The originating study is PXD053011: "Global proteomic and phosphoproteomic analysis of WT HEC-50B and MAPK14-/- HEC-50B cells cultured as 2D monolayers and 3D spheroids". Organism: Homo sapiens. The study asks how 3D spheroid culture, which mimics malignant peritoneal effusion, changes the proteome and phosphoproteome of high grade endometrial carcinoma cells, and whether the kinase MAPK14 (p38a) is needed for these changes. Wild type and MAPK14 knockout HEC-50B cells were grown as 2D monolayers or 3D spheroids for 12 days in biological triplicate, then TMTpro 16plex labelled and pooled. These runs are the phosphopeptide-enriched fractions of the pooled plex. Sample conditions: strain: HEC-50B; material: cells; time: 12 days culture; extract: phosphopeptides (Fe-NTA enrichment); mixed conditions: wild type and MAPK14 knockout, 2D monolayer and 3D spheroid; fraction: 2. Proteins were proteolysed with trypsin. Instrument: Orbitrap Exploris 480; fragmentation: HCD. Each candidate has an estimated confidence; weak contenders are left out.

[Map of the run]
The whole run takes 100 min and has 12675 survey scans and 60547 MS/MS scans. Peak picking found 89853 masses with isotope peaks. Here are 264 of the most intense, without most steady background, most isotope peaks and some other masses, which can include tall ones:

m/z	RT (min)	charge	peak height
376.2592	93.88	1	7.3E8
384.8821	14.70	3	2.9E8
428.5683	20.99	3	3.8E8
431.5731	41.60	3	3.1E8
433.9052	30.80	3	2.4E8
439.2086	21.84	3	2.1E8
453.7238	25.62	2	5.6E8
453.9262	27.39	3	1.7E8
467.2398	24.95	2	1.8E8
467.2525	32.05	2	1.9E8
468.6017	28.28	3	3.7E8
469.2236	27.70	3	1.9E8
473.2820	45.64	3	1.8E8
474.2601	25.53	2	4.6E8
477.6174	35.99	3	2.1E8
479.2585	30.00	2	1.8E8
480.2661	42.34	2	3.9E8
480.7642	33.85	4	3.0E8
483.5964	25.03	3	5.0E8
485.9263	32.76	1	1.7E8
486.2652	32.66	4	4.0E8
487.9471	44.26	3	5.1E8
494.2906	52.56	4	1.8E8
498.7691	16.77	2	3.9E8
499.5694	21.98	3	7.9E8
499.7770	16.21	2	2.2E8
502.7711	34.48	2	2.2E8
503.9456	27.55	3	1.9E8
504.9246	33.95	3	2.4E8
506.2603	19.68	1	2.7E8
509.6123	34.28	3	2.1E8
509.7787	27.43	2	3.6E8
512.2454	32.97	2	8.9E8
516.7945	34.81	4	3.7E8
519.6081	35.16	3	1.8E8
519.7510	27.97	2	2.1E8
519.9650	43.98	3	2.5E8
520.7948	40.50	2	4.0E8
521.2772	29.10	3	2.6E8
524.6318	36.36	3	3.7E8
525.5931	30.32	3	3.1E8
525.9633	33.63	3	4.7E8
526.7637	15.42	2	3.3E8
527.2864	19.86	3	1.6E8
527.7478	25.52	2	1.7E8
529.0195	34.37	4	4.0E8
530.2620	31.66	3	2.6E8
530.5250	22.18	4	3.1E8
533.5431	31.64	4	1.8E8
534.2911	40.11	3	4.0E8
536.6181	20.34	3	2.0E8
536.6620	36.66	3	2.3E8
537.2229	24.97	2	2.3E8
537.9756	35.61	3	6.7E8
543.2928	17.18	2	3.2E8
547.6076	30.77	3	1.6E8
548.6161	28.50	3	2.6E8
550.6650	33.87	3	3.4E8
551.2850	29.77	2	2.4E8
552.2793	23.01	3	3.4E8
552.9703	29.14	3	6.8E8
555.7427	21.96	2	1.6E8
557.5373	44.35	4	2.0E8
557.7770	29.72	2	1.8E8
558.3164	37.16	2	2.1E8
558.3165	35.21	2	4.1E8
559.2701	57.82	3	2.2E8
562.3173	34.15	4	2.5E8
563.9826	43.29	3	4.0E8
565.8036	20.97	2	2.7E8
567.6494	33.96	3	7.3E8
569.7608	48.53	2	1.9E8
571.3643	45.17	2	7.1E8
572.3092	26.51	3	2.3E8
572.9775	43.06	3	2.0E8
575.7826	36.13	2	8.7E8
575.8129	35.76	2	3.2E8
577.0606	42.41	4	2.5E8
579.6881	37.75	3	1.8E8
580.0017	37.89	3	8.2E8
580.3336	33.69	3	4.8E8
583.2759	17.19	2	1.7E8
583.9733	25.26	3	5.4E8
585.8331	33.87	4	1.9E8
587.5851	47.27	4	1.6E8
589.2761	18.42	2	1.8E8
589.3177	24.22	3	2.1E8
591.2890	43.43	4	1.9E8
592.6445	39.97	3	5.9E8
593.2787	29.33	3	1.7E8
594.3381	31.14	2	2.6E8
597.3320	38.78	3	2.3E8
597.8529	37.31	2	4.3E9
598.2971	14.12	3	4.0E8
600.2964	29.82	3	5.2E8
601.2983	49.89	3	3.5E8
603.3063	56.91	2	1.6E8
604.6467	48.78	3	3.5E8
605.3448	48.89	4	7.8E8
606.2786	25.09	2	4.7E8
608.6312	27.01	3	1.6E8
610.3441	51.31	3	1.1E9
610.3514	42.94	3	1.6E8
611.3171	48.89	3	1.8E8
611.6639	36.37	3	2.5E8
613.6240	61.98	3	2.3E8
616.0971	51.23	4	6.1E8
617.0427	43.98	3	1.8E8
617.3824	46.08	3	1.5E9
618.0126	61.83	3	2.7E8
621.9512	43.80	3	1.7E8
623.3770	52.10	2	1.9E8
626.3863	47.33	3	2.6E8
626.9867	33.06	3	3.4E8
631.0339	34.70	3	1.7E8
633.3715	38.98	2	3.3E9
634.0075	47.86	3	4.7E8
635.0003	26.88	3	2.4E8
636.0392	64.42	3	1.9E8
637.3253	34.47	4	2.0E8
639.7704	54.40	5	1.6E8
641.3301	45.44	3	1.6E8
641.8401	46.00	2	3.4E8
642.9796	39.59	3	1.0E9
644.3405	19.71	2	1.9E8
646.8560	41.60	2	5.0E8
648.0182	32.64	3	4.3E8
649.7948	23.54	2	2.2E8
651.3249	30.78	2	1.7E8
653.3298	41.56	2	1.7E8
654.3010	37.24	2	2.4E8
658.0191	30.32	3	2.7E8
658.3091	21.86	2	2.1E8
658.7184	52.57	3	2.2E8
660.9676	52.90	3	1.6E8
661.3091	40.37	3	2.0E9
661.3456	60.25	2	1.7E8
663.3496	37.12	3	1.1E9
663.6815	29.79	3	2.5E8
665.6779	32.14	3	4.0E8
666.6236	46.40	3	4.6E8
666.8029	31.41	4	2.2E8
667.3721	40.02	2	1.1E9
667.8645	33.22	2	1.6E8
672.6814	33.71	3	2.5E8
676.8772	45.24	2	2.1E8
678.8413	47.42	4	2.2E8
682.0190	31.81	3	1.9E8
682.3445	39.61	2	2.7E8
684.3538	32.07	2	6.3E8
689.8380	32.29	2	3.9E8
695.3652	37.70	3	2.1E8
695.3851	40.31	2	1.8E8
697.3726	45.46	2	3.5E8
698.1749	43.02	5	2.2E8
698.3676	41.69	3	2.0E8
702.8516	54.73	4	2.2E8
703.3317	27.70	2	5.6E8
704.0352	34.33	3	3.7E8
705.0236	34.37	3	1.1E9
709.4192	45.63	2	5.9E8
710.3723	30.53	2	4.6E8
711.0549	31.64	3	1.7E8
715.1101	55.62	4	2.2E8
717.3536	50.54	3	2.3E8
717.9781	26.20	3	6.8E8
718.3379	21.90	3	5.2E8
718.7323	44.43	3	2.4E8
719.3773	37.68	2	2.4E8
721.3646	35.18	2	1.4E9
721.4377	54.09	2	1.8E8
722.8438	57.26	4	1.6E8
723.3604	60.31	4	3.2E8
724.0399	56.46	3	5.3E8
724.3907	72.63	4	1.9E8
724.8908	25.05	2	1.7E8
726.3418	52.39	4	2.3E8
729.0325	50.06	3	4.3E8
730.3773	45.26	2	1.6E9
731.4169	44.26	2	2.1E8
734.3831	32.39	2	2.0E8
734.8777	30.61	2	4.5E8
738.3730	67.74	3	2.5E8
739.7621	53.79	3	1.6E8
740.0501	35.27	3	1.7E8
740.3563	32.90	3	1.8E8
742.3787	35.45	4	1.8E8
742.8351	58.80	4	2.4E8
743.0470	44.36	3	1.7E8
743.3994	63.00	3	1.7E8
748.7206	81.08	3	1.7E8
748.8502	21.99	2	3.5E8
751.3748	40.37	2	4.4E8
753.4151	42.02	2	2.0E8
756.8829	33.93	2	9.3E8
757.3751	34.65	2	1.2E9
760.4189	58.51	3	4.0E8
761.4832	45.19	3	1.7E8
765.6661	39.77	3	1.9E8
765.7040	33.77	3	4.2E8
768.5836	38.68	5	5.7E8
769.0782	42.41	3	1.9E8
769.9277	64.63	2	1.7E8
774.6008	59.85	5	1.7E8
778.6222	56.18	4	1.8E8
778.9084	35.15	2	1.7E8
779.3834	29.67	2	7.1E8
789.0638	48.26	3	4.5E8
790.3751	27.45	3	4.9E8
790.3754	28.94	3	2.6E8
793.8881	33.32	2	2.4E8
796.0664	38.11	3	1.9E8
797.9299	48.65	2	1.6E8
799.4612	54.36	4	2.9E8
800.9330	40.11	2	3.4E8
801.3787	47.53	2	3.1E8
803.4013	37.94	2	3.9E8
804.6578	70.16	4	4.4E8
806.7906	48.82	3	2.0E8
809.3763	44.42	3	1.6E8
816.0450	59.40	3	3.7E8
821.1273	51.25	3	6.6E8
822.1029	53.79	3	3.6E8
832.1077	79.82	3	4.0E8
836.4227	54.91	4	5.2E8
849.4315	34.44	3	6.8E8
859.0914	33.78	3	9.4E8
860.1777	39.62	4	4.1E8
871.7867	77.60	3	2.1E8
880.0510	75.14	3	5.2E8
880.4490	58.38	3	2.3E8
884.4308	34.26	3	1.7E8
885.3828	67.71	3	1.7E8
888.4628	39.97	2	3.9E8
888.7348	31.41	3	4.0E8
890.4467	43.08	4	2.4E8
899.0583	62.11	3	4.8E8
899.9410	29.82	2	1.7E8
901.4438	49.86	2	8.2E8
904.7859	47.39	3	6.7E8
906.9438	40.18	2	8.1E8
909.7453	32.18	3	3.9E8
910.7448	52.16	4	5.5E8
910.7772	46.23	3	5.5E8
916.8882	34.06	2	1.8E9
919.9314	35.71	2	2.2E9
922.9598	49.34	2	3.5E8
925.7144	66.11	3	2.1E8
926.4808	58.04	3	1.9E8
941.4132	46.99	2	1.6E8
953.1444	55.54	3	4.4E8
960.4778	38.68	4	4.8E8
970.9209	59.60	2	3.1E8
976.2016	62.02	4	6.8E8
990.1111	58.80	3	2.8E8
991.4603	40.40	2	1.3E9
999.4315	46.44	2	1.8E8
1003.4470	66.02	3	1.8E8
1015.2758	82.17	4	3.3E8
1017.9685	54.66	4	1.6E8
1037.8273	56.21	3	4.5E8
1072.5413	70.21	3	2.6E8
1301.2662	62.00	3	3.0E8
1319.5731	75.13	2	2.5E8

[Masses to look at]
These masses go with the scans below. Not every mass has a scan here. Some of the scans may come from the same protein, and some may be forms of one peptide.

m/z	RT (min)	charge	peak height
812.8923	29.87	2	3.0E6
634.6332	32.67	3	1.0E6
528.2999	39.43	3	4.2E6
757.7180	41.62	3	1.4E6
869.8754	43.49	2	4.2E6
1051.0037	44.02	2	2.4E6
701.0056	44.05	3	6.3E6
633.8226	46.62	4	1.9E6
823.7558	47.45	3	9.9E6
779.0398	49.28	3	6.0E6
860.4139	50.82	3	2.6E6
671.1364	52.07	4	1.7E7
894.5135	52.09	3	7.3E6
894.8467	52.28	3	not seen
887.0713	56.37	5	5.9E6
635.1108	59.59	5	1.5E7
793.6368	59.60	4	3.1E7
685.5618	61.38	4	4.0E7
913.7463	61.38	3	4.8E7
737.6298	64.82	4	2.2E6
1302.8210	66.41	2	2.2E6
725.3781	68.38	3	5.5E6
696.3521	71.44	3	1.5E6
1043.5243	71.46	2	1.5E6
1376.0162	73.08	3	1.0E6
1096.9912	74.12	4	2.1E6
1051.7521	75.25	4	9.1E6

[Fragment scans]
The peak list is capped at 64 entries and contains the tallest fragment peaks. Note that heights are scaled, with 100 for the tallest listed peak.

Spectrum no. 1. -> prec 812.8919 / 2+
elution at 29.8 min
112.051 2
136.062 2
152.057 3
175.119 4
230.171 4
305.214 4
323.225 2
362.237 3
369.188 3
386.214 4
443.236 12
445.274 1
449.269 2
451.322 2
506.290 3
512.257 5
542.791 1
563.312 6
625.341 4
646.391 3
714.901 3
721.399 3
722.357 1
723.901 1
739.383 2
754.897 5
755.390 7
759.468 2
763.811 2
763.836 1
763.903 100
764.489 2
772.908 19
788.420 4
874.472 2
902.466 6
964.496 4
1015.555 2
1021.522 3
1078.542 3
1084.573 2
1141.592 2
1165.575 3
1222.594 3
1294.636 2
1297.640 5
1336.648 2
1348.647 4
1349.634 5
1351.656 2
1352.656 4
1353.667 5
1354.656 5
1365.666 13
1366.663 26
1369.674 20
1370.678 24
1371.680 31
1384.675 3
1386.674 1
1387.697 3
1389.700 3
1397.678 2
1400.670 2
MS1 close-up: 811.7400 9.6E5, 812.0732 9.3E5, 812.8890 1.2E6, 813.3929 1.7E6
Peaks accounted for: 175.119 = y1 +R, 386.214 = y4 +PGG, 443.236 = y5 +G, 362.237 = b1 +[TMTpro]-G, 449.269 = b2 +S, 506.290 = b3 +G, 563.312 = b4 +G, 788.420 = b6 +PQ, 902.466 = b7 +N, 1015.555 = b8 +L, 369.188 = y4-NH3, 512.257 = y6-H3PO4, 625.341 = y7-H3PO4, 739.383 = y8-H3PO4, 964.496 = y10-H3PO4, 1021.522 = y11-H3PO4, 1078.542 = y12-H3PO4, 1165.575 = y13-H3PO4, 1084.573 = b9-H3PO4, 1141.592 = b10-H3PO4, 874.472 = a7, 763.903 = parent-H3PO4 2+, 305.214 = tag ion
Shortlist:
1. [TMTpro]-GSGGPQNLS[Phospho]GPGGR (almost certain)

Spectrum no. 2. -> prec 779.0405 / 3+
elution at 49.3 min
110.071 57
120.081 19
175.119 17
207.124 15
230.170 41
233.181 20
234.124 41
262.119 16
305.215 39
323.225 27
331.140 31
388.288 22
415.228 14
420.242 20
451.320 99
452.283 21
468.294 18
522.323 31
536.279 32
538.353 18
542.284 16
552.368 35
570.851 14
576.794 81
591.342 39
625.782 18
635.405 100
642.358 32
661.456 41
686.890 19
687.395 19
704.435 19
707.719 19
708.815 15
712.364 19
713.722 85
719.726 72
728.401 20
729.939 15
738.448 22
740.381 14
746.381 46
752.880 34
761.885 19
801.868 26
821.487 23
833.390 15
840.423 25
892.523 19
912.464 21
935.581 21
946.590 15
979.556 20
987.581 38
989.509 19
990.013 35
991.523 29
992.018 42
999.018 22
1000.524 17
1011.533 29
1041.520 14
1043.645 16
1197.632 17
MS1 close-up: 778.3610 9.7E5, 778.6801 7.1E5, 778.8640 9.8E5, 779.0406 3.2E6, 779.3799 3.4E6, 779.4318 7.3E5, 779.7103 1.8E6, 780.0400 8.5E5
Peaks accounted for: 451.320 = y1 +K[TMTpro], 538.353 = y2 +S, 635.405 = y3 +P, 452.283 = b1 +[TMTpro]-F, 712.364 = b3 +ME, 840.423 = b4 +Q, 542.284 = b6 2+ +SR, 625.782 = b7 2+ +S[Phospho], 987.581 = y7-H3PO4, 576.794 = b7-H3PO4 2+, 708.815 = b9-H2O 2+, 801.868 = b11-H3PO4 2+, 746.381 = parent-H3PO4 3+, 120.081 = immonium F, 305.215 = tag ion
Shortlist:
1. [TMTpro]-FMEQSRS[Phospho]PSVS[Phospho]PSK[TMTpro] (highly likely)
2. [TMTpro]-FMEQSRS[Phospho]PS[Phospho]VSPSK[TMTpro] (less likely)

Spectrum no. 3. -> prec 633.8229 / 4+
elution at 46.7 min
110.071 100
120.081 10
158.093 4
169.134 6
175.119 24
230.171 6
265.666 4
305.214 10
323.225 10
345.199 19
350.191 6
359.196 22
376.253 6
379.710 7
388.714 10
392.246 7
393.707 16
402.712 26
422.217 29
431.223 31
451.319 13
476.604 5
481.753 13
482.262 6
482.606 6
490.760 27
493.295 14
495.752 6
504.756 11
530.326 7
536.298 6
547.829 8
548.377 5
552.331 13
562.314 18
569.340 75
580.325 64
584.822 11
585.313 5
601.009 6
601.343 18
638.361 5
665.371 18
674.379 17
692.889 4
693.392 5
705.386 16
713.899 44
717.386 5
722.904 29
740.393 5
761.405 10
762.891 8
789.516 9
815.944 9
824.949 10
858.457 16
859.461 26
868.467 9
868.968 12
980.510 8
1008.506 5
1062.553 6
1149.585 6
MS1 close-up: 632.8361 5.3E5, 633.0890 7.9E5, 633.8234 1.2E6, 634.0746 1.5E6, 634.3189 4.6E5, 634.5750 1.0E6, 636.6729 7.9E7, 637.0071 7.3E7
Peaks accounted for: 175.119 = y1 +R, 569.340 = y5, 762.891 = y14 2+, 392.246 = b1 +[TMTpro]-S, 493.295 = b2 +T, 580.325 = b3 +S, 717.386 = b4 +H, 359.196 = b4 2+, 402.712 = b5 2+ +S, 431.223 = b6 2+ +G, 1008.506 = b7 +F, 504.756 = b7 2+, 158.093 = y1-NH3, 638.361 = y6-H3PO4, 665.371 = y13-H3PO4 2+, 713.899 = y14-H3PO4 2+, 815.944 = y16-H3PO4 2+, 859.461 = y17-H3PO4 2+, 562.314 = b3-H2O, 350.191 = b4-H2O 2+, 393.707 = b5-H2O 2+, 422.217 = b6-H2O 2+, 495.752 = b7-H2O 2+, 552.331 = a3, 980.510 = a7, 110.071 = immonium H, 120.081 = immonium F, 305.214 = tag ion
Shortlist:
1. [TMTpro]-STSHSGFPPVANGPRS[Phospho]PPSLR (almost certain)

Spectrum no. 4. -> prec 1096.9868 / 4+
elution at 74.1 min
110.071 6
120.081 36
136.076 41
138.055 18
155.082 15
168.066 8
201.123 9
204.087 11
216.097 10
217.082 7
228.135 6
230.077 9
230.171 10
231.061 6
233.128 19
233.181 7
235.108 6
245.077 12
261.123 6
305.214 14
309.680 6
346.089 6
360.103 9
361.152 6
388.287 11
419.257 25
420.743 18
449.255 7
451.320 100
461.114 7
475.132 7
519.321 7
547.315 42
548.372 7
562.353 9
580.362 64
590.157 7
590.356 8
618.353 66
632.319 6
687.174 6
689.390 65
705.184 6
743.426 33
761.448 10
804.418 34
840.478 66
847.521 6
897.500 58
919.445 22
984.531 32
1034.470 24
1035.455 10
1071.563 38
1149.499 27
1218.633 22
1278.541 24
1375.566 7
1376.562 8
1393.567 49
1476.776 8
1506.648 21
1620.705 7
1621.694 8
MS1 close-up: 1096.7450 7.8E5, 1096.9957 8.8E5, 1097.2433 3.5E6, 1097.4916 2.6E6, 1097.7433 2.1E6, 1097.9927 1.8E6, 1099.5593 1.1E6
Peaks accounted for: 451.320 = y1 +K[TMTpro], 580.362 = y2 +E, 743.426 = y3 +Y, 840.478 = y4 +P, 420.743 = y4 2+, 897.500 = y5 +G, 449.255 = y5 2+, 984.531 = y6 +S, 1071.563 = y7 +S, 1218.633 = y8 +F, 419.257 = b1 +[TMTpro]-N, 547.315 = b2 +Q, 618.353 = b3 +A, 689.390 = b4 +A, 804.418 = b5 +D, 919.445 = b6 +D, 1034.470 = b7 +D, 1149.499 = b8 +D, 1278.541 = b9 +E, 1393.567 = b10 +D, 1506.648 = b11 +L, 1620.705 = b12 +N, 562.353 = y2-H2O, 1375.566 = b10-H2O, 519.321 = a2, 590.356 = a3, 155.082 = int. GP, 201.123 = int. SL, 216.097 = int. TN, 217.082 = int. DT, 228.135 = int. LN, 230.077 = int. ND, 231.061 = int. DD, 233.128 = int. PY-CO, 235.108 = int. YA, 245.077 = int. DE, 261.123 = int. PY, 346.089 = int. DDD, 360.103 = int. DDE, 461.114 = int. DDDD, 475.132 = int. DDDE, 120.081 = immonium F, 136.076 = immonium Y, 305.214 = tag ion, 1376.562 = b10-H2O M+1
Shortlist:
1. [TMTpro]-NQAADDDDEDLNDTNYDEFNGYAGSLFSSGPYEK[TMTpro] (almost certain)

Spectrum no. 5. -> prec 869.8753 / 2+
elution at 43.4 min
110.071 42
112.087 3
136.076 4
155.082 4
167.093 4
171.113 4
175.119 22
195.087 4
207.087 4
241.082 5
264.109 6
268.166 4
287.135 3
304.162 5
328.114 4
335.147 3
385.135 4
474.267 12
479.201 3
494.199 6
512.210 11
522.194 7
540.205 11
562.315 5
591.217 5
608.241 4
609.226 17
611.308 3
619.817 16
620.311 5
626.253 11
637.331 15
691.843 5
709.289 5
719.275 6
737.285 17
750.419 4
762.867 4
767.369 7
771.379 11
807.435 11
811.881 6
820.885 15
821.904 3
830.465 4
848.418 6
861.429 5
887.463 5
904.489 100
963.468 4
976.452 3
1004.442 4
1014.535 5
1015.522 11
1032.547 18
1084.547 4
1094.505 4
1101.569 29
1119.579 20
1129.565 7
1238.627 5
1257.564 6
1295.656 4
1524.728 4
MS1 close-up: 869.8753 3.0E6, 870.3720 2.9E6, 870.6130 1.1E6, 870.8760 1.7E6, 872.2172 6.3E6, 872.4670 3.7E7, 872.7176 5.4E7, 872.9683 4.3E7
Peaks accounted for: 175.119 = y1 +R, 304.162 = y2 +E, 474.267 = y4 +GI, 637.331 = y5 +Y, 750.419 = y6 +L, 807.435 = y7 +G, 904.489 = y8 +P, 1032.547 = y9 +Q, 540.205 = b5, 287.135 = y2-NH3, 887.463 = y8-NH3, 1014.535 = y9-H2O, 1015.522 = y9-NH3, 1101.569 = y10-H3PO4, 1238.627 = y11-H3PO4, 619.817 = y11-H3PO4 2+, 1295.656 = y12-H3PO4, 691.843 = y13-H3PO4 2+, 241.082 = b2-H2O, 328.114 = b3-H2O, 385.135 = b4-H2O, 522.194 = b5-H2O, 609.226 = b6-H3PO4, 737.285 = b7-H3PO4, 1004.442 = b10-H3PO4, 709.289 = b13-H2O 2+, 512.210 = a5, 820.885 = parent-H3PO4 2+, 155.082 = int. PG, 167.093 = int. GH-CO, 171.113 = int. GL, 195.087 = int. GH, 268.166 = int. PGL, 110.071 = immonium H, 112.087 = immonium R-NH3, 136.076 = immonium Y
Shortlist:
1. [Acetyl]-SESGHS[Phospho]QPGLYGIER (highly likely)

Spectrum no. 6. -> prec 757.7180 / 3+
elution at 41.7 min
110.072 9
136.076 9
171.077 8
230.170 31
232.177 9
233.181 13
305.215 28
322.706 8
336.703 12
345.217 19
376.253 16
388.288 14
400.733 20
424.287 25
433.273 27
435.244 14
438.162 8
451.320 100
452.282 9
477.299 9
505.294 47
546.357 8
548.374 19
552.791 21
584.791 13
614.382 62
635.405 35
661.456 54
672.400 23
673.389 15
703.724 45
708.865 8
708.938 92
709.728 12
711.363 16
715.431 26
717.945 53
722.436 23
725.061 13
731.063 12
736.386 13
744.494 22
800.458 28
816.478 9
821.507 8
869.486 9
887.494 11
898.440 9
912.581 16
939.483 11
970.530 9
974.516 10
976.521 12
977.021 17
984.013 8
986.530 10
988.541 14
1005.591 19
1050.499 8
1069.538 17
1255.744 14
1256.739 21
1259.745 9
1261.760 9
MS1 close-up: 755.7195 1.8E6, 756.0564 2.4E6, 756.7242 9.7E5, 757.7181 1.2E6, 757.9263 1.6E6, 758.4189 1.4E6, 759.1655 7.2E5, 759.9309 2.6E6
Relative to scan 2, this peptide measures about 63.97 Da lighter. The peaks in common include that scan's b1, y1 and y3.
Peaks accounted for: 451.320 = y1 +K[TMTpro], 635.405 = y3 +PS, 722.436 = y4 +S, 821.507 = y5 +V, 1005.591 = y7 +PS, 452.282 = b1 +[TMTpro]-F, 584.791 = b7-H3PO4 2+, 424.287 = a1, 725.061 = parent-H3PO4 3+, 736.386 = parent-CH4SO 3+, 305.215 = tag ion
Shortlist:
1. [TMTpro]-FM[Oxidation]EQSRS[Phospho]PSVSPSK[TMTpro] (more likely than not)
2. [TMTpro]-FM[Oxidation]EQS[Phospho]RSPSVSPSK[TMTpro] (less likely)

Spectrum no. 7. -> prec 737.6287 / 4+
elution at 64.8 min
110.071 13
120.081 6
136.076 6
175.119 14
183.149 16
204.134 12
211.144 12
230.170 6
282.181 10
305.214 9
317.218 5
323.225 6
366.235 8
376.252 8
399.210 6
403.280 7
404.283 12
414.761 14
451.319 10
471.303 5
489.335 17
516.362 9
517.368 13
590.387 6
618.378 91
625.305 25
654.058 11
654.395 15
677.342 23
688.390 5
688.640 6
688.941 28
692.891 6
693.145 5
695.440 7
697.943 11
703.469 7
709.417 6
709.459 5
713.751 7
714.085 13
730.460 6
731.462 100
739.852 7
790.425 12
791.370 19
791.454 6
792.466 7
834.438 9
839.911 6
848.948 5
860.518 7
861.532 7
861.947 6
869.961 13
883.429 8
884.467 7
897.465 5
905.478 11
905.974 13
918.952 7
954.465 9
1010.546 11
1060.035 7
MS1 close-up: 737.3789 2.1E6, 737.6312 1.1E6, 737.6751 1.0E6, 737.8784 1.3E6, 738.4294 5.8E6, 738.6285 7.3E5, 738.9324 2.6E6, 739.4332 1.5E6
Peaks accounted for: 175.119 = y1 +R, 399.210 = y3 +SH, 625.305 = y5 +PE, 376.252 = b1 +[TMTpro]-A, 489.335 = b2 +L, 618.378 = b3 +E, 731.462 = b4 +L, 739.852 = y12-H3PO4 2+, 839.911 = y14-H3PO4 2+, 883.429 = y15-H3PO4 2+, 918.952 = y16-H3PO4 2+, 954.465 = y17-H3PO4 2+, 590.387 = a3, 703.469 = a4, 183.149 = int. LP-CO, 211.144 = int. LP, 282.181 = int. PLA, 110.071 = immonium H, 305.214 = tag ion
Shortlist:
1. [TMTpro]-ALELPLAASSIPRPRT[Phospho]PS[Phospho]PESHR as its M+1 isotope (highly likely)
2. [TMTpro]-ALELPLAASS[Phospho]IPRPRTPS[Phospho]PESHR as its M+1 isotope (less likely)

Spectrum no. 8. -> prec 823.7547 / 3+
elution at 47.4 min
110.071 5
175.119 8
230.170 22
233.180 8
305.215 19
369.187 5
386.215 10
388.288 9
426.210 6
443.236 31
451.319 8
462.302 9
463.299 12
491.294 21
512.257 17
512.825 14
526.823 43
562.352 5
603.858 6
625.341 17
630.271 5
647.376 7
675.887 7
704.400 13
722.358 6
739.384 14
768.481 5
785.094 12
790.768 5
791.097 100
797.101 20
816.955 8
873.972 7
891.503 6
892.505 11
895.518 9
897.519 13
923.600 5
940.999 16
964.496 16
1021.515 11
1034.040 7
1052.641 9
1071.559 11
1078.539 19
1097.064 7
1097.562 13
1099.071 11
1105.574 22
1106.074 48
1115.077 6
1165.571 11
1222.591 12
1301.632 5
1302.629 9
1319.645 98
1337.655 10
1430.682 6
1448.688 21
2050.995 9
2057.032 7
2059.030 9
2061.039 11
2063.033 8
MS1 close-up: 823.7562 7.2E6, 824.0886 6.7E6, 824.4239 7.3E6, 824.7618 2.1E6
Relative to scan 1, this peptide measures about 844.47 Da heavier. Shared peaks include that scan's y1, y4 and y5.
Peaks accounted for: 175.119 = y1 +R, 386.215 = y4 +PGG, 443.236 = y5 +G, 491.294 = b1 +[TMTpro]-W, 923.600 = b2 +K[TMTpro], 462.302 = b2 2+, 1052.641 = b3 +E, 526.823 = b3 2+, 603.858 = b5 2+ +PG, 647.376 = b6 2+ +S, 675.887 = b7 2+ +G, 704.400 = b8 2+ +G, 816.955 = b10 2+ +PQ, 873.972 = b11 2+ +N, 369.187 = y4-NH3, 426.210 = y5-NH3, 512.257 = y6-H3PO4, 625.341 = y7-H3PO4, 739.384 = y8-H3PO4, 964.496 = y10-H3PO4, 1021.515 = y11-H3PO4, 1078.539 = y12-H3PO4, 1165.571 = y13-H3PO4, 1222.591 = y14-H3PO4, 1319.645 = y15-H3PO4, 1448.688 = y16-H3PO4, 940.999 = y17-H3PO4 2+, 463.299 = a1, 791.097 = parent-H3PO4 3+, 562.352 = int. K[TMTpro]E, 305.215 = tag ion
Shortlist:
1. [TMTpro]-WK[TMTpro]EPGSGGPQNLS[Phospho]GPGGR (almost certain)

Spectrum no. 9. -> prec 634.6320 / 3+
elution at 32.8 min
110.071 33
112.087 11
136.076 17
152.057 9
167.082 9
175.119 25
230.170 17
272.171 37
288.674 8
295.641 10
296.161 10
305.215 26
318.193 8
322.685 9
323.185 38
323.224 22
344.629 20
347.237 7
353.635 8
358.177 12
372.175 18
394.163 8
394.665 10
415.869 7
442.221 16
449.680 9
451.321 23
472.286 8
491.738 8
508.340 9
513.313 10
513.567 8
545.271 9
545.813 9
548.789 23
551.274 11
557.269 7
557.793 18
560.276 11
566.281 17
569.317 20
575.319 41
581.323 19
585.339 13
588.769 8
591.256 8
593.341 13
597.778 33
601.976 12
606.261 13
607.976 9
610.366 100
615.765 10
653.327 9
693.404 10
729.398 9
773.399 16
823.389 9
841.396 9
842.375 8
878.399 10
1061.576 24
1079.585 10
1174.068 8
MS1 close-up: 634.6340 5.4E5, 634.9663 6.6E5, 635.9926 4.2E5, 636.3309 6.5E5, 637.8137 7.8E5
Peaks accounted for: 175.119 = y1 +R, 513.313 = y4 +PLQ, 610.366 = y5 +P, 288.674 = b2 2+ +[TMTpro]-DR, 372.175 = b3 2+ +S[Phospho], 491.738 = b6 2+ +PAA, 593.341 = y5-NH3, 693.404 = y6-H3PO4, 1061.576 = y10-H3PO4, 323.185 = b3-H3PO4 2+, 597.778 = b8-H3PO4 2+, 601.976 = parent-H3PO4 3+, 112.087 = immonium R-NH3, 305.215 = tag ion
Shortlist:
1. [TMTpro]-DRS[Phospho]PAAET[Phospho]PPLQR (almost certain)

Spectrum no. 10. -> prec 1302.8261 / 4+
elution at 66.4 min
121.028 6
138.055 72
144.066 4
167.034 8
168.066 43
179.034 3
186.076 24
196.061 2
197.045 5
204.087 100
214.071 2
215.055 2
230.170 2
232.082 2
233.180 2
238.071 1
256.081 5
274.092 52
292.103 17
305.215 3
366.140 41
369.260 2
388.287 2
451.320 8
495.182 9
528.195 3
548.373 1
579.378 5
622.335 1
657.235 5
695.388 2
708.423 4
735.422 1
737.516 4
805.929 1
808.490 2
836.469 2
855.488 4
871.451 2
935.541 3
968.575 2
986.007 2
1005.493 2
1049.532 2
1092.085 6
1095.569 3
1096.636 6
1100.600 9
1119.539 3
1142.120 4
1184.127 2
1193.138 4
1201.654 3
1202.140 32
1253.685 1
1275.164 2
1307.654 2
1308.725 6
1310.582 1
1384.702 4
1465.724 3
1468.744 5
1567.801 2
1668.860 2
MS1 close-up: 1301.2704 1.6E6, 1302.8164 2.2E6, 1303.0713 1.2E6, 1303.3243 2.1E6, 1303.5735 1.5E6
Peaks accounted for: 451.320 = y1 +K[TMTpro], 579.378 = y2 +Q, 708.423 = y3 +E, 855.488 = y4 +F, 968.575 = y5 +L, 1096.636 = y7 +GA, 1308.725 = y9 +PD, 1468.744 = y10 +C[Carbamidomethyl], 1567.801 = y11 +V, 1668.860 = y12 +T, 138.055 = HexNAc fragment, 144.066 = HexNAc fragment, 168.066 = HexNAc-2H2O, 186.076 = HexNAc-H2O, 204.087 = HexNAc, 274.092 = NeuAc-H2O, 292.103 = NeuAc, 366.140 = HexHexNAc, 528.195 = Hex2HexNAc, 657.235 = HexHexNAcNeuAc, 1100.600 = Y0 2+, 1202.140 = Y1 2+, 1275.164 = Y1+Fuc 2+, 1384.702 = Y3 2+, 1465.724 = Y4 2+, 305.215 = tag ion
Shortlist:
1. [TMTpro]-N[Glycan:HexNAc5Hex6Fuc1NeuAc3]LTVC[Carbamidomethyl]PDGALFEQK[TMTpro] as its M+1 isotope (highly likely)

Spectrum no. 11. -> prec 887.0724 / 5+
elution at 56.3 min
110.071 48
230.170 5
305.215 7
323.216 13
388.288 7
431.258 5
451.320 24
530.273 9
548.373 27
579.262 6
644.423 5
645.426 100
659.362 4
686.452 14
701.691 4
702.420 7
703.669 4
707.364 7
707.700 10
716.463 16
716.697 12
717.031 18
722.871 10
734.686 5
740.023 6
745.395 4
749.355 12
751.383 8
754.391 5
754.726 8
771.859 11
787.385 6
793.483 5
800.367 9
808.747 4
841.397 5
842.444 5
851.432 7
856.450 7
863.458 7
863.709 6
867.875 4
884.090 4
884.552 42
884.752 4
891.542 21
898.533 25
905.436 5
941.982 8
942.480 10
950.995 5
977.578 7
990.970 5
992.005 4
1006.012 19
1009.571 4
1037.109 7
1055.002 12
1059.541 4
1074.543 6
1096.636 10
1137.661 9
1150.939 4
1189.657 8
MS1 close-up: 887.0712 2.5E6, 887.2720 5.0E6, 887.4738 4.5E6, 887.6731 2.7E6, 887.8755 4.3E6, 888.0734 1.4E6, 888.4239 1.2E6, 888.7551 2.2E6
Peaks accounted for: 451.320 = y1 +K[TMTpro], 548.373 = y2 +P, 645.426 = y3 +P, 323.216 = y3 2+, 716.463 = y4 +A, 884.552 = y6 +PA, 1096.636 = y8 +PD, 793.483 = y10 2+ +GK[TMTpro], 891.542 = y12 2+ +PV, 1037.109 = y14 2+ +YQ, 579.262 = b7 2+, 771.859 = b11 2+, 800.367 = b12 2+ +G, 905.436 = b14 2+ +PI, 990.970 = b16 2+ +GN, 1055.002 = b17 2+ +Q, 749.355 = b18 3+ +H, 841.397 = b20 3+ +IY, 884.090 = b21 3+ +Q, 431.258 = b2-H3PO4, 659.362 = b4-H3PO4, 1059.541 = b7-H3PO4, 530.273 = b7-H3PO4 2+, 722.871 = b11-H3PO4 2+, 751.383 = b12-H3PO4 2+, 856.450 = b14-H3PO4 2+, 941.982 = b16-H3PO4 2+, 1006.012 = b17-H3PO4 2+, 1074.543 = b18-H3PO4 2+, 686.452 = int. PVGK[TMTpro], 898.533 = int. PVGK[TMTpro]PD, 110.071 = immonium H, 305.215 = tag ion, 942.480 = b16-H3PO4 2+ M+1
Shortlist:
1. [TMTpro]-GS[Phospho]IDREDGSLQGPIGNQHIYQPVGK[TMTpro]PDPAAPPK[TMTpro] (almost certain)

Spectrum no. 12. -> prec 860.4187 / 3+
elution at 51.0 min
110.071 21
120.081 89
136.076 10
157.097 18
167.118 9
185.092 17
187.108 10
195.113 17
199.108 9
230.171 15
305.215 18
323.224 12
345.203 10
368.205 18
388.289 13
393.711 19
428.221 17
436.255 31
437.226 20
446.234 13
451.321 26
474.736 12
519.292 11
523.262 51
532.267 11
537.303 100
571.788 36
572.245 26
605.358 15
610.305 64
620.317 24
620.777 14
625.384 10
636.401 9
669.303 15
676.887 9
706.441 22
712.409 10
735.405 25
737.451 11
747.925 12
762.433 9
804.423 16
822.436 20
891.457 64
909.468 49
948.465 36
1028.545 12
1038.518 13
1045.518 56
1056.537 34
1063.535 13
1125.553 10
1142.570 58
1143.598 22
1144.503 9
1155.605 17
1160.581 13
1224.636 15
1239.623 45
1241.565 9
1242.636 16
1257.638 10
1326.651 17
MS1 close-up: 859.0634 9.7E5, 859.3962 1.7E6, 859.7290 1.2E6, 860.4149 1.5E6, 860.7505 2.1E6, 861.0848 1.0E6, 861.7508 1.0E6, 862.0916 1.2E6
Peaks accounted for: 610.305 = y5, 620.777 = y11 2+, 669.303 = y12 2+ +P, 436.255 = b1 +[TMTpro]-M, 537.303 = b2 +T, 735.405 = b4 +PT, 822.436 = b5 +S, 909.468 = b6 +S, 1056.537 = b7 +F, 1155.605 = b8 +V, 1242.636 = b9 +S, 948.465 = y9-H3PO4, 474.736 = y9-H3PO4 2+, 1045.518 = y10-H3PO4, 523.262 = y10-H3PO4 2+, 1142.570 = y11-H3PO4, 571.788 = y11-H3PO4 2+, 1239.623 = y12-H3PO4, 620.317 = y12-H3PO4 2+, 1326.651 = y13-H3PO4, 519.292 = b2-H2O, 804.423 = b5-H2O, 891.457 = b6-H2O, 1038.518 = b7-H2O, 1224.636 = b9-H2O, 1028.545 = a7, 157.097 = int. SP-CO, 167.118 = int. PP-CO, 185.092 = int. SP, 187.108 = int. VS, 195.113 = int. PP, 199.108 = int. TP, 110.071 = immonium H, 120.081 = immonium F, 305.215 = tag ion
Shortlist:
1. [TMTpro]-MTPTSSFVSPPPPTAS[Phospho]PHSNR (highly likely)
2. [TMTpro]-MTPTSSFVSPPPPT[Phospho]ASPHSNR (less likely)

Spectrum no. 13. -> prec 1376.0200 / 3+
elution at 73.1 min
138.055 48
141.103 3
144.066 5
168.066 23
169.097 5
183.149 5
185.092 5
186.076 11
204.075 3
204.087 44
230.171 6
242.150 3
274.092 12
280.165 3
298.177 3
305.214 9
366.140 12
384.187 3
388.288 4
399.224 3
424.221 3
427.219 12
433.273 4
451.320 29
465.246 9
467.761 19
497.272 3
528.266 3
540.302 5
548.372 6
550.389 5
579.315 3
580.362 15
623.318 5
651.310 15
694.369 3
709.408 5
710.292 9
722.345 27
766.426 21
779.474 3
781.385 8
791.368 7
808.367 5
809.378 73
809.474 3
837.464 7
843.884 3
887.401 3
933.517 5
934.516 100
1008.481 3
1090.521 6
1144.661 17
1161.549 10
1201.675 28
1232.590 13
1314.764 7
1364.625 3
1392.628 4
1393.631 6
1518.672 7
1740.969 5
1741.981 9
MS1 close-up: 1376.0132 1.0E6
Peaks accounted for: 451.320 = y1 +K[TMTpro], 580.362 = y2 +E, 709.408 = y3 +E, 766.426 = y4 +G, 837.464 = y5 +A, 934.516 = y6 +P, 467.761 = y6 2+, 1144.661 = y8 +PI, 1201.675 = y9 +G, 1314.764 = y10 +L, 1740.969 = y14, 465.246 = b1 +[TMTpro]-C[Carbamidomethyl], 651.310 = b3 +GE, 722.345 = b4 +A, 809.378 = b5 +S, 1090.521 = b8 +PPS, 1161.549 = b9 +A, 1232.590 = b10 +A, 1392.628 = b11 +C[Carbamidomethyl], 791.368 = b5-H2O, 1518.672 = b13-H3PO4, 623.318 = a3, 781.385 = a5, 1364.625 = a11, 141.103 = int. PA-CO, 169.097 = int. PA, 185.092 = int. SP, 242.150 = int. QL, 280.165 = int. PSL-H2O, 298.177 = int. PSL, 384.187 = int. PASQ, 399.224 = int. TPSL, 424.221 = int. PPSAA, 427.219 = int. PSLE, 497.272 = int. PASQL, 540.302 = int. PSLEL, 305.214 = tag ion, 1393.631 = b11 M+1, 1741.981 = y14 M+1
Shortlist:
1. [TMTpro]-C[Carbamidomethyl]GEASPPSAAC[Carbamidomethyl]GS[Phospho]PASQLVATPSLELGPIPAGEEK[TMTpro] as its M+2 isotope (highly likely)

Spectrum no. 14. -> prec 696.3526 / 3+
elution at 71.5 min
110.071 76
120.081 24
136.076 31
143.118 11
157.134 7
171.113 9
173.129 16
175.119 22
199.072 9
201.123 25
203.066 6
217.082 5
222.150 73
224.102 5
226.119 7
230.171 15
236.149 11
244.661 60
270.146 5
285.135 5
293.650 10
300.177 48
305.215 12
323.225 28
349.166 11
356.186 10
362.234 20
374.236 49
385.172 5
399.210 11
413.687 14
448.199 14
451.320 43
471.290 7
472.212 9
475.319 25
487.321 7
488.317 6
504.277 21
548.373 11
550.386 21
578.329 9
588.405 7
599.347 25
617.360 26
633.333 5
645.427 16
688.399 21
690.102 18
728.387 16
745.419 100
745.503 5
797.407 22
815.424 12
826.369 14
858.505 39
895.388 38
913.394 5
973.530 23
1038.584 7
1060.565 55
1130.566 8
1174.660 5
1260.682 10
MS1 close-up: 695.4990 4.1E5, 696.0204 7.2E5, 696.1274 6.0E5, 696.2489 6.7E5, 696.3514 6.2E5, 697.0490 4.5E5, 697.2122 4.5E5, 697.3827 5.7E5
Peaks accounted for: 175.119 = y1 +R, 504.277 = y4 +ESL, 617.360 = y5 +I, 688.399 = y6 +A, 745.419 = y7 +G, 858.505 = y8 +L, 973.530 = y9 +D, 1060.565 = y10 +S, 1260.682 = y12 +SL, 472.212 = b1 +[TMTpro]-S[Phospho], 826.369 = b4 +PQE, 913.394 = b5 +S, 300.177 = y5-H2O 2+, 471.290 = b2-H3PO4, 599.347 = b3-H3PO4, 728.387 = b4-H3PO4, 815.424 = b5-H3PO4, 895.388 = b5-H2O, 1130.566 = b8-H3PO4, 305.215 = tag ion
Shortlist:
1. [TMTpro]-S[Phospho]PQESLSDLGAIESLR as its M+1 isotope (almost certain)

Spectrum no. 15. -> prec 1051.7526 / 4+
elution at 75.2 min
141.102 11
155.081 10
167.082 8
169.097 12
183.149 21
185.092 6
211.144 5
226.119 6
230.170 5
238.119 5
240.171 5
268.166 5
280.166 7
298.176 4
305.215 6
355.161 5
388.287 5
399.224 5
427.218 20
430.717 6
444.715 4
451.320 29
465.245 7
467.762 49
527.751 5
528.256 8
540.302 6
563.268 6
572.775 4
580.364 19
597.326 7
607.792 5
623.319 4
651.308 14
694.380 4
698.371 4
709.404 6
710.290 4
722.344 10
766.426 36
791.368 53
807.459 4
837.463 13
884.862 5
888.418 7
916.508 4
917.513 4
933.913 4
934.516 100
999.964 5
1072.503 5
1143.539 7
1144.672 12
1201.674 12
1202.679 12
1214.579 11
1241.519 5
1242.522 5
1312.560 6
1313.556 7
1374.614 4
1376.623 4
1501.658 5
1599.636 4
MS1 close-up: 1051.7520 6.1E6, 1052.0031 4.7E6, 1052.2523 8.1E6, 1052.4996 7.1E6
Peaks accounted for: 451.320 = y1 +K[TMTpro], 580.364 = y2 +E, 709.404 = y3 +E, 766.426 = y4 +G, 837.463 = y5 +A, 934.516 = y6 +P, 467.762 = y6 2+, 1201.674 = y9 +GPI, 465.245 = b1 +[TMTpro]-C[Carbamidomethyl], 651.308 = b3 +GE, 722.344 = b4 +A, 1241.519 = b9, 1312.560 = b10 +A, 916.508 = y6-H2O, 791.368 = b5-H3PO4, 888.418 = b6-H3PO4, 1072.503 = b8-H3PO4, 1143.539 = b9-H3PO4, 1214.579 = b10-H3PO4, 1374.614 = b11-H3PO4, 623.319 = a3, 141.102 = int. PA-CO, 155.081 = int. GP, 167.082 = int. PS-H2O, 169.097 = int. PA, 183.149 = int. PI-CO, 185.092 = int. PS, 211.144 = int. PI, 226.119 = int. PAG, 268.166 = int. LGP, 280.166 = int. PSL-H2O, 298.176 = int. PSL, 355.161 = int. PAGE, 399.224 = int. TPSL, 427.218 = int. PSLE, 540.302 = int. PSLEL, 597.326 = int. PSLELG, 305.215 = tag ion, 917.513 = y6-H2O M+1, 1202.679 = y9 M+1, 1242.522 = b9 M+1, 1313.556 = b10 M+1
Shortlist:
1. [TMTpro]-C[Carbamidomethyl]GEAS[Phospho]PPSAAC[Carbamidomethyl]GS[Phospho]PASQLVATPSLELGPIPAGEEK[TMTpro] (about even)
2. [TMTpro]-C[Carbamidomethyl]GEAS[Phospho]PPSAAC[Carbamidomethyl]GSPASQLVAT[Phospho]PSLELGPIPAGEEK[TMTpro] (less likely)
3. [TMTpro]-C[Carbamidomethyl]GEAS[Phospho]PPSAAC[Carbamidomethyl]GSPAS[Phospho]QLVATPSLELGPIPAGEEK[TMTpro] (less likely)
4. [TMTpro]-C[Carbamidomethyl]GEAS[Phospho]PPSAAC[Carbamidomethyl]GSPASQLVATPS[Phospho]LELGPIPAGEEK[TMTpro] (less likely)

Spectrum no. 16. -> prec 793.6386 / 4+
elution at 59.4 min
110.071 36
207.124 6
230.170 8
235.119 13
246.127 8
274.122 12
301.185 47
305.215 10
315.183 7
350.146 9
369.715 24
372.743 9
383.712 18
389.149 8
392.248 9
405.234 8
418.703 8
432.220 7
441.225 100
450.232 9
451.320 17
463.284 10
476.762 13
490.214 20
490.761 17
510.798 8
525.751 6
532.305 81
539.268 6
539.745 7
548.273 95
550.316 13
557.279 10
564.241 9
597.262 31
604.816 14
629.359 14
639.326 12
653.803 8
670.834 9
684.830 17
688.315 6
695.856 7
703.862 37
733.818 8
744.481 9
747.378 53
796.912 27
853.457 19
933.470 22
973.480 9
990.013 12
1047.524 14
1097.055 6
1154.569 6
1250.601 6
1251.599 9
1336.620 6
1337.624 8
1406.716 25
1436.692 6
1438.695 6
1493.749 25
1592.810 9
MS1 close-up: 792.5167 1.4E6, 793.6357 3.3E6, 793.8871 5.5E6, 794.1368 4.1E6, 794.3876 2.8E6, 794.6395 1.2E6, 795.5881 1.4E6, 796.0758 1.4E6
Peaks accounted for: 451.320 = y1 +K[TMTpro], 744.481 = y3 +HR, 372.743 = y3 2+, 510.798 = y5 2+ +FE, 1406.716 = y8 +PC[Carbamidomethyl]E, 703.862 = y8 2+, 1493.749 = y9 +S, 747.378 = y9 2+, 1592.810 = y10 +V, 796.912 = y10 2+, 853.457 = y11 2+ +L, 933.470 = y12 2+ +C[Carbamidomethyl], 990.013 = y13 2+ +L, 1047.524 = y14 2+ +D, 1097.055 = y15 2+ +V, 1154.569 = y16 2+ +D, 392.248 = b1 +[TMTpro]-S, 463.284 = b2 +A, 490.214 = b6 2+, 539.745 = b7 2+ +V, 597.262 = b8 2+ +D, 653.803 = b9 2+ +L, 733.818 = b10 2+ +C[Carbamidomethyl], 532.305 = b3-H3PO4, 629.359 = b4-H3PO4, 383.712 = b5-H3PO4 2+, 441.225 = b6-H3PO4 2+, 490.761 = b7-H3PO4 2+, 548.273 = b8-H3PO4 2+, 604.816 = b9-H3PO4 2+, 684.830 = b10-H3PO4 2+, 207.124 = int. PH-CO, 235.119 = int. PH, 246.127 = int. LC[Carbamidomethyl]-CO, 274.122 = int. LC[Carbamidomethyl], 350.146 = int. PHD, 389.149 = int. DLC[Carbamidomethyl], 564.241 = int. PHDVD, 110.071 = immonium H, 305.215 = tag ion
Shortlist:
1. [TMTpro]-SAS[Phospho]PHDVDLC[Carbamidomethyl]LVSPC[Carbamidomethyl]EFEHRK[TMTpro] (almost certain)

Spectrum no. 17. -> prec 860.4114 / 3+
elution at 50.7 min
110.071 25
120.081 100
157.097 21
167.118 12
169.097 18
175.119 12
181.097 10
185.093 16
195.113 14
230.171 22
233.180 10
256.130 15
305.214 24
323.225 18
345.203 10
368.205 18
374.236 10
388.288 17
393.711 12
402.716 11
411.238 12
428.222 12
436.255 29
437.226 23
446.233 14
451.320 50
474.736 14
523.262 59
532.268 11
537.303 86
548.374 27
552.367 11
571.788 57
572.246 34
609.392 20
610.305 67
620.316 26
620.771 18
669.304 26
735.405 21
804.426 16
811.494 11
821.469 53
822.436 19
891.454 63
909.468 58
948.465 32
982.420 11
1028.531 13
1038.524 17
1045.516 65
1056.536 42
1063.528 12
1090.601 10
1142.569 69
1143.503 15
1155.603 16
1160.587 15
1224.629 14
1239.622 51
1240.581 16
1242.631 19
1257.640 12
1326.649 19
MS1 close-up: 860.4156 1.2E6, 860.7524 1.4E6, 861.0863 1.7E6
The same precursor as scan 12 and at about the same time. Shared peaks include that scan's b5, b6, b7, b8, b9, y5, y11 2+ and y12 2+.
Peaks accounted for: 175.119 = y1 +R, 610.305 = y5, 1143.503 = y10, 572.246 = y10 2+, 620.771 = y11 2+ +P, 669.304 = y12 2+ +P, 436.255 = b1 +[TMTpro]-M, 537.303 = b2 +T, 735.405 = b4 +PT, 822.436 = b5 +S, 909.468 = b6 +S, 1056.536 = b7 +F, 1155.603 = b8 +V, 1242.631 = b9 +S, 948.465 = y9-H3PO4, 474.736 = y9-H3PO4 2+, 1045.516 = y10-H3PO4, 523.262 = y10-H3PO4 2+, 1142.569 = y11-H3PO4, 571.788 = y11-H3PO4 2+, 1239.622 = y12-H3PO4, 620.316 = y12-H3PO4 2+, 1326.649 = y13-H3PO4, 804.426 = b5-H2O, 891.454 = b6-H2O, 1038.524 = b7-H2O, 1224.629 = b9-H2O, 157.097 = int. SP-CO, 167.118 = int. PP-CO, 185.093 = int. SP, 195.113 = int. PP, 110.071 = immonium H, 120.081 = immonium F, 305.214 = tag ion
Shortlist:
1. [TMTpro]-MTPTSSFVSPPPPTAS[Phospho]PHSNR (highly likely)
2. [TMTpro]-MTPTSSFVSPPPPT[Phospho]ASPHSNR (less likely)

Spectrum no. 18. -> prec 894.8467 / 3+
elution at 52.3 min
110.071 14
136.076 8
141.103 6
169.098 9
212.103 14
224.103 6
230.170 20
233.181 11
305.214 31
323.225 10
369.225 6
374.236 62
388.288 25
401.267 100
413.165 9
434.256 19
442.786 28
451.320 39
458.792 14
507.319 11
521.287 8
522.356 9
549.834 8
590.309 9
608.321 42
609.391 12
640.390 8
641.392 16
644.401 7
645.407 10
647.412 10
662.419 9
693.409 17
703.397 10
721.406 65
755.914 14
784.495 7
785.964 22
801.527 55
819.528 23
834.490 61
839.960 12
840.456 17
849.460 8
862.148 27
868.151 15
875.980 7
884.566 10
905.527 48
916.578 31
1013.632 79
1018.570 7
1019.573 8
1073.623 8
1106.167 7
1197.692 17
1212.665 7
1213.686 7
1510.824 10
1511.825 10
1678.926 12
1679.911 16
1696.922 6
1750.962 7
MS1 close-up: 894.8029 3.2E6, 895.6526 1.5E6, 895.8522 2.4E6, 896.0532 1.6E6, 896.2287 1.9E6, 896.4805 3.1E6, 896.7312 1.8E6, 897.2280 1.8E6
Peaks accounted for: 451.320 = y1 +K[TMTpro], 522.356 = y2 +A, 609.391 = y3 +S, 819.528 = y5 +PL, 916.578 = y6 +P, 458.792 = y6 2+, 1013.632 = y7 +P, 507.319 = y7 2+, 785.964 = b12-H3PO4 2+, 834.490 = b13-H3PO4 2+, 305.214 = tag ion
Shortlist:
1. [TMTpro]-S[Phospho]PPGAAASAAAK[TMTpro]PPPLSAK[TMTpro] as its M+1 isotope (highly likely)

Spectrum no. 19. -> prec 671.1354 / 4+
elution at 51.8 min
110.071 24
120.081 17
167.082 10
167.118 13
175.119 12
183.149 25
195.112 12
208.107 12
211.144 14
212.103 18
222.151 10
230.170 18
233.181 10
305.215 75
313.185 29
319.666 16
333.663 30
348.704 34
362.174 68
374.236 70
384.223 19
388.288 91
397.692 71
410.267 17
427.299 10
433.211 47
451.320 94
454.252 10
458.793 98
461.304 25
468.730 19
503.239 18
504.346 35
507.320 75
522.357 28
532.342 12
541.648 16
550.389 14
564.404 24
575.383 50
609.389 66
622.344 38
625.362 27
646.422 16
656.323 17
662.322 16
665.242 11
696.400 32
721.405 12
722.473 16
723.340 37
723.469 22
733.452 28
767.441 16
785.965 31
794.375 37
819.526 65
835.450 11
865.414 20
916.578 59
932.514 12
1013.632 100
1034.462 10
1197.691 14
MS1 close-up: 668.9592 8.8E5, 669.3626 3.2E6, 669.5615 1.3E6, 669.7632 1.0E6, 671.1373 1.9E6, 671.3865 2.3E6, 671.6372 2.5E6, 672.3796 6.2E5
Peaks accounted for: 451.320 = y1 +K[TMTpro], 522.357 = y2 +A, 609.389 = y3 +S, 722.473 = y4 +L, 819.526 = y5 +P, 410.267 = y5 2+, 916.578 = y6 +P, 458.793 = y6 2+, 1013.632 = y7 +P, 507.320 = y7 2+, 723.469 = y8 2+ +K[TMTpro], 723.340 = b4, 794.375 = b5 +A, 865.414 = b6 +A, 504.346 = y2-H2O, 625.362 = b4-H3PO4, 696.400 = b5-H3PO4, 767.441 = b6-H3PO4, 785.965 = b12-H3PO4 2+, 167.118 = int. PP-CO, 183.149 = int. PL-CO, 195.112 = int. PP, 211.144 = int. PL, 575.383 = int. AAK[TMTpro], 646.422 = int. AAAK[TMTpro], 305.215 = tag ion
Shortlist:
1. [TMTpro]-S[Phospho]PPGAAASAAAK[TMTpro]PPPLSAK[TMTpro] (almost certain)

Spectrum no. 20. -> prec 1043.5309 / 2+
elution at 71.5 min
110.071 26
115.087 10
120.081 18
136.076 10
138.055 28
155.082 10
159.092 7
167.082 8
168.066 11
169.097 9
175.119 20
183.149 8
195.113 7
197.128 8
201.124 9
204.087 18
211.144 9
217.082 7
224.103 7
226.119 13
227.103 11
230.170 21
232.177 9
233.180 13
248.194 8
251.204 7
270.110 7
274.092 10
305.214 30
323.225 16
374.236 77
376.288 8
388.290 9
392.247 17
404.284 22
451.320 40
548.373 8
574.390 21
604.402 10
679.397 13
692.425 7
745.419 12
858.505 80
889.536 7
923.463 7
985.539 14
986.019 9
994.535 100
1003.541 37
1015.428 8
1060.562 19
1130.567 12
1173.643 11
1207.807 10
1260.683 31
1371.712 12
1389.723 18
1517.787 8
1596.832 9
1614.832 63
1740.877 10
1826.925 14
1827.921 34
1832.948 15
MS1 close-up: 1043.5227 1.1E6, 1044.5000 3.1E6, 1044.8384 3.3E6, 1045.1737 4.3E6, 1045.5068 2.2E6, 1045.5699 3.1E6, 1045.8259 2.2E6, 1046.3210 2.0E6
Peaks accounted for: 175.119 = y1 +R, 745.419 = y7, 858.505 = y8 +L, 1060.562 = y10 +SD, 1173.643 = y11 +L, 1260.683 = y12 +S, 1389.723 = y13 +E, 1517.787 = y14 +Q, 1614.832 = y15 +P, 1596.832 = y15-H2O, 1130.567 = b8-H3PO4, 1371.712 = b11-H3PO4, 994.535 = parent-H3PO4 2+, 305.214 = tag ion
Shortlist:
1. [TMTpro]-S[Phospho]PQESLSDLGAIESLR (highly likely)

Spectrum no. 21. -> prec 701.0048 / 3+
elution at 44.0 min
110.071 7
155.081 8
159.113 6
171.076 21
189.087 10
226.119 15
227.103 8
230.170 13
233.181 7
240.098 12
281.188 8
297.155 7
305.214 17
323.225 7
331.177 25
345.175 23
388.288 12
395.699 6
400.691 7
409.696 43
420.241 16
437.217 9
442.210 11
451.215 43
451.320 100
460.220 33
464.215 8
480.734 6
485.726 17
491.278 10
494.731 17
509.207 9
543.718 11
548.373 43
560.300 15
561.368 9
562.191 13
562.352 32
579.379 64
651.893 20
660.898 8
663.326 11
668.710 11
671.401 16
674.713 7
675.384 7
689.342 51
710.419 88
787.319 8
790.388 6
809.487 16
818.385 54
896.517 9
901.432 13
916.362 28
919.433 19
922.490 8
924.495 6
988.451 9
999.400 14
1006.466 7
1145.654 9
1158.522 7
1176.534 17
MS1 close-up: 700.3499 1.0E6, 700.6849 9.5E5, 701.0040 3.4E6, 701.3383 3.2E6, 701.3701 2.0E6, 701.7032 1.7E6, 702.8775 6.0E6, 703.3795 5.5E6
Peaks accounted for: 451.320 = y1 +K[TMTpro], 579.379 = y2 +Q, 710.419 = y3 +M, 809.487 = y4 +V, 896.517 = y5 +S, 420.241 = b1 +[TMTpro]-D, 491.278 = b2 +A, 787.319 = b4 +S[Phospho]E, 916.362 = b5 +E, 561.368 = y2-H2O, 562.352 = y2-NH3, 560.300 = b3-H3PO4, 689.342 = b4-H3PO4, 818.385 = b5-H3PO4, 919.433 = b6-H3PO4, 999.400 = b6-H2O, 1006.466 = b7-H3PO4, 171.076 = int. TS-H2O, 189.087 = int. TS, 305.214 = tag ion
Shortlist:
1. [TMTpro]-DAS[Phospho]EETSTSVMQK[TMTpro] (almost certain)

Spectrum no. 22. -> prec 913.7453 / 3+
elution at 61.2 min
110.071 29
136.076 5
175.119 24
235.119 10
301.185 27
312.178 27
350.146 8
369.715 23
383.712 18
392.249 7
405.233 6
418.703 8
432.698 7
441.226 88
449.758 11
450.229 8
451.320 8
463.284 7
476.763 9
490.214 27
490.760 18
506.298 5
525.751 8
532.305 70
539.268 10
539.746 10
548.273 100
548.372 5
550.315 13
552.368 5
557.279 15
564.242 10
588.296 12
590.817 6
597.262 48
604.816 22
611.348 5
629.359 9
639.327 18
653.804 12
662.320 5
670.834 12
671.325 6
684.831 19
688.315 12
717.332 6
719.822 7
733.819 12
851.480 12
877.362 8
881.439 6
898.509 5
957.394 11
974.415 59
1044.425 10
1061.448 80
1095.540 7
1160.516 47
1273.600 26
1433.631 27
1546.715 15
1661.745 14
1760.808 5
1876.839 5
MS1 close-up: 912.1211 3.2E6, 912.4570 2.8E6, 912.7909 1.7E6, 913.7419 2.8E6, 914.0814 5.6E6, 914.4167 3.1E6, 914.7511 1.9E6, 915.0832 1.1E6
Compared with scan 16, this peptide measures about 432.31 Da lighter. Shared peaks include scan 16's b1, b2, b6 2+, b7 2+, b8 2+, b9 2+ and b10 2+. Moved by the same mass: that scan's y3 to 312.178 (y2 here), y8 to 974.415 (y7 here), y9 to 1061.448 (y8 here), y10 to 1160.516 (y9 here).
Peaks accounted for: 175.119 = y1 +R, 312.178 = y2 +H, 441.226 = y3 +E, 717.332 = y5 +EF, 877.362 = y6 +C[Carbamidomethyl], 974.415 = y7 +P, 1061.448 = y8 +S, 1160.516 = y9 +V, 1273.600 = y10 +L, 1433.631 = y11 +C[Carbamidomethyl], 1546.715 = y12 +L, 1661.745 = y13 +D, 1760.808 = y14 +V, 392.249 = b1 +[TMTpro]-S, 463.284 = b2 +A, 432.698 = b5 2+ +S[Phospho]PH, 490.214 = b6 2+ +D, 539.746 = b7 2+ +V, 597.262 = b8 2+ +D, 653.804 = b9 2+ +L, 733.819 = b10 2+ +C[Carbamidomethyl], 957.394 = y7-NH3, 1044.425 = y8-NH3, 532.305 = b3-H3PO4, 629.359 = b4-H3PO4, 383.712 = b5-H3PO4 2+, 881.439 = b6-H3PO4, 490.760 = b7-H3PO4 2+, 1095.540 = b8-H3PO4, 548.273 = b8-H3PO4 2+, 604.816 = b9-H3PO4 2+, 684.831 = b10-H3PO4 2+, 235.119 = int. PH, 350.146 = int. PHD, 564.242 = int. PHDVD, 110.071 = immonium H
Shortlist:
1. [TMTpro]-SAS[Phospho]PHDVDLC[Carbamidomethyl]LVSPC[Carbamidomethyl]EFEHR (almost certain)

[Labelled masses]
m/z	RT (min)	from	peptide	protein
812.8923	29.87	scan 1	[TMTpro]-GSGGPQNLS[Phospho]GPGGR	SMG9
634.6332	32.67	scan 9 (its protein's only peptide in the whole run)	[TMTpro]-DRS[Phospho]PAAET[Phospho]PPLQR	EPS8L1 (rests on one peptide)
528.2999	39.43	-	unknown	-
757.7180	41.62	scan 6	[TMTpro]-FM[Oxidation]EQSRS[Phospho]PSVSPSK[TMTpro] (site uncertain)	VPS50
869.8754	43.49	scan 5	[Acetyl]-SESGHS[Phospho]QPGLYGIER	SMG9
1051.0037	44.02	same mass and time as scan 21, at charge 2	[TMTpro]-DAS[Phospho]EETSTSVMQK[TMTpro]	SMG9
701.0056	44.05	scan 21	[TMTpro]-DAS[Phospho]EETSTSVMQK[TMTpro]	SMG9
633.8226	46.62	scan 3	[TMTpro]-STSHSGFPPVANGPRS[Phospho]PPSLR	MAP1S
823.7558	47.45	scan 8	[TMTpro]-WK[TMTpro]EPGSGGPQNLS[Phospho]GPGGR	SMG9
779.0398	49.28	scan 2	[TMTpro]-FMEQSRS[Phospho]PSVS[Phospho]PSK[TMTpro] (site uncertain)	VPS50
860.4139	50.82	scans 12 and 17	[TMTpro]-MTPTSSFVSPPPPTAS[Phospho]PHSNR (site uncertain)	IRF2BP2
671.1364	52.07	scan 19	[TMTpro]-S[Phospho]PPGAAASAAAK[TMTpro]PPPLSAK[TMTpro]	IRF2BP2
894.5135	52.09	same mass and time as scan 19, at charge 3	[TMTpro]-S[Phospho]PPGAAASAAAK[TMTpro]PPPLSAK[TMTpro]	IRF2BP2
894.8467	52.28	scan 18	[TMTpro]-S[Phospho]PPGAAASAAAK[TMTpro]PPPLSAK[TMTpro] as its M+1 isotope	IRF2BP2
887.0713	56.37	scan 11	[TMTpro]-GS[Phospho]IDREDGSLQGPIGNQHIYQPVGK[TMTpro]PDPAAPPK[TMTpro]	PTK2
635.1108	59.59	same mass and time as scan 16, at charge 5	[TMTpro]-SAS[Phospho]PHDVDLC[Carbamidomethyl]LVSPC[Carbamidomethyl]EFEHRK[TMTpro]	MAP1S
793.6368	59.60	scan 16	[TMTpro]-SAS[Phospho]PHDVDLC[Carbamidomethyl]LVSPC[Carbamidomethyl]EFEHRK[TMTpro]	MAP1S
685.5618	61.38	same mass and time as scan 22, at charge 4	[TMTpro]-SAS[Phospho]PHDVDLC[Carbamidomethyl]LVSPC[Carbamidomethyl]EFEHR	MAP1S
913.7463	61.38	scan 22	[TMTpro]-SAS[Phospho]PHDVDLC[Carbamidomethyl]LVSPC[Carbamidomethyl]EFEHR	MAP1S
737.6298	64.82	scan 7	[TMTpro]-ALELPLAASSIPRPRT[Phospho]PS[Phospho]PESHR as its M+1 isotope (site uncertain)	MAP1S
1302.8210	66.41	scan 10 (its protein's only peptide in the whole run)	[TMTpro]-N[Glycan:HexNAc5Hex6Fuc1NeuAc3]LTVC[Carbamidomethyl]PDGALFEQK[TMTpro] as its M+1 isotope	ATP1B3 (rests on one peptide)
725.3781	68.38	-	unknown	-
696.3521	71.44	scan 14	[TMTpro]-S[Phospho]PQESLSDLGAIESLR as its M+1 isotope	VPS50
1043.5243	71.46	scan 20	[TMTpro]-S[Phospho]PQESLSDLGAIESLR	VPS50
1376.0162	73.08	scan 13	[TMTpro]-C[Carbamidomethyl]GEASPPSAAC[Carbamidomethyl]GS[Phospho]PASQLVATPSLELGPIPAGEEK[TMTpro] as its M+2 isotope	MAP1S
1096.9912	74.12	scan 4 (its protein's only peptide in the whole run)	[TMTpro]-NQAADDDDEDLNDTNYDEFNGYAGSLFSSGPYEK[TMTpro]	PRPF6 (rests on one peptide)
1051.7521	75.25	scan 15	[TMTpro]-C[Carbamidomethyl]GEAS[Phospho]PPSAAC[Carbamidomethyl]GS[Phospho]PASQLVATPSLELGPIPAGEEK[TMTpro] (site uncertain)	MAP1S

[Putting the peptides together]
- Scans 1, 5, 8 and 21: 4 peptides of Nonsense-mediated mRNA decay factor SMG9 (SMG9, Q9H0W8). These scans cover residues 2-16, 20-37 and 51-63 of its 520 residues.
- Scans 2, 6, 14 and 20: 2 peptides of Syndetin (VPS50, Q96JG6). These scans cover residues 15-30 and 488-501 of its 964 residues.
- Scans 3, 7, 13, 15, 16 and 22: 5 peptides of Microtubule-associated protein 1S (MAP1S, Q66K74). These scans cover residues 567-645 and 729-749 of its 1059 residues.
- Scans 12, 17, 18 and 19: 2 peptides of Interferon regulatory factor 2-binding protein 2 (IRF2BP2, Q7Z5L9). These scans cover residues 71-89 and 391-411 of its 587 residues.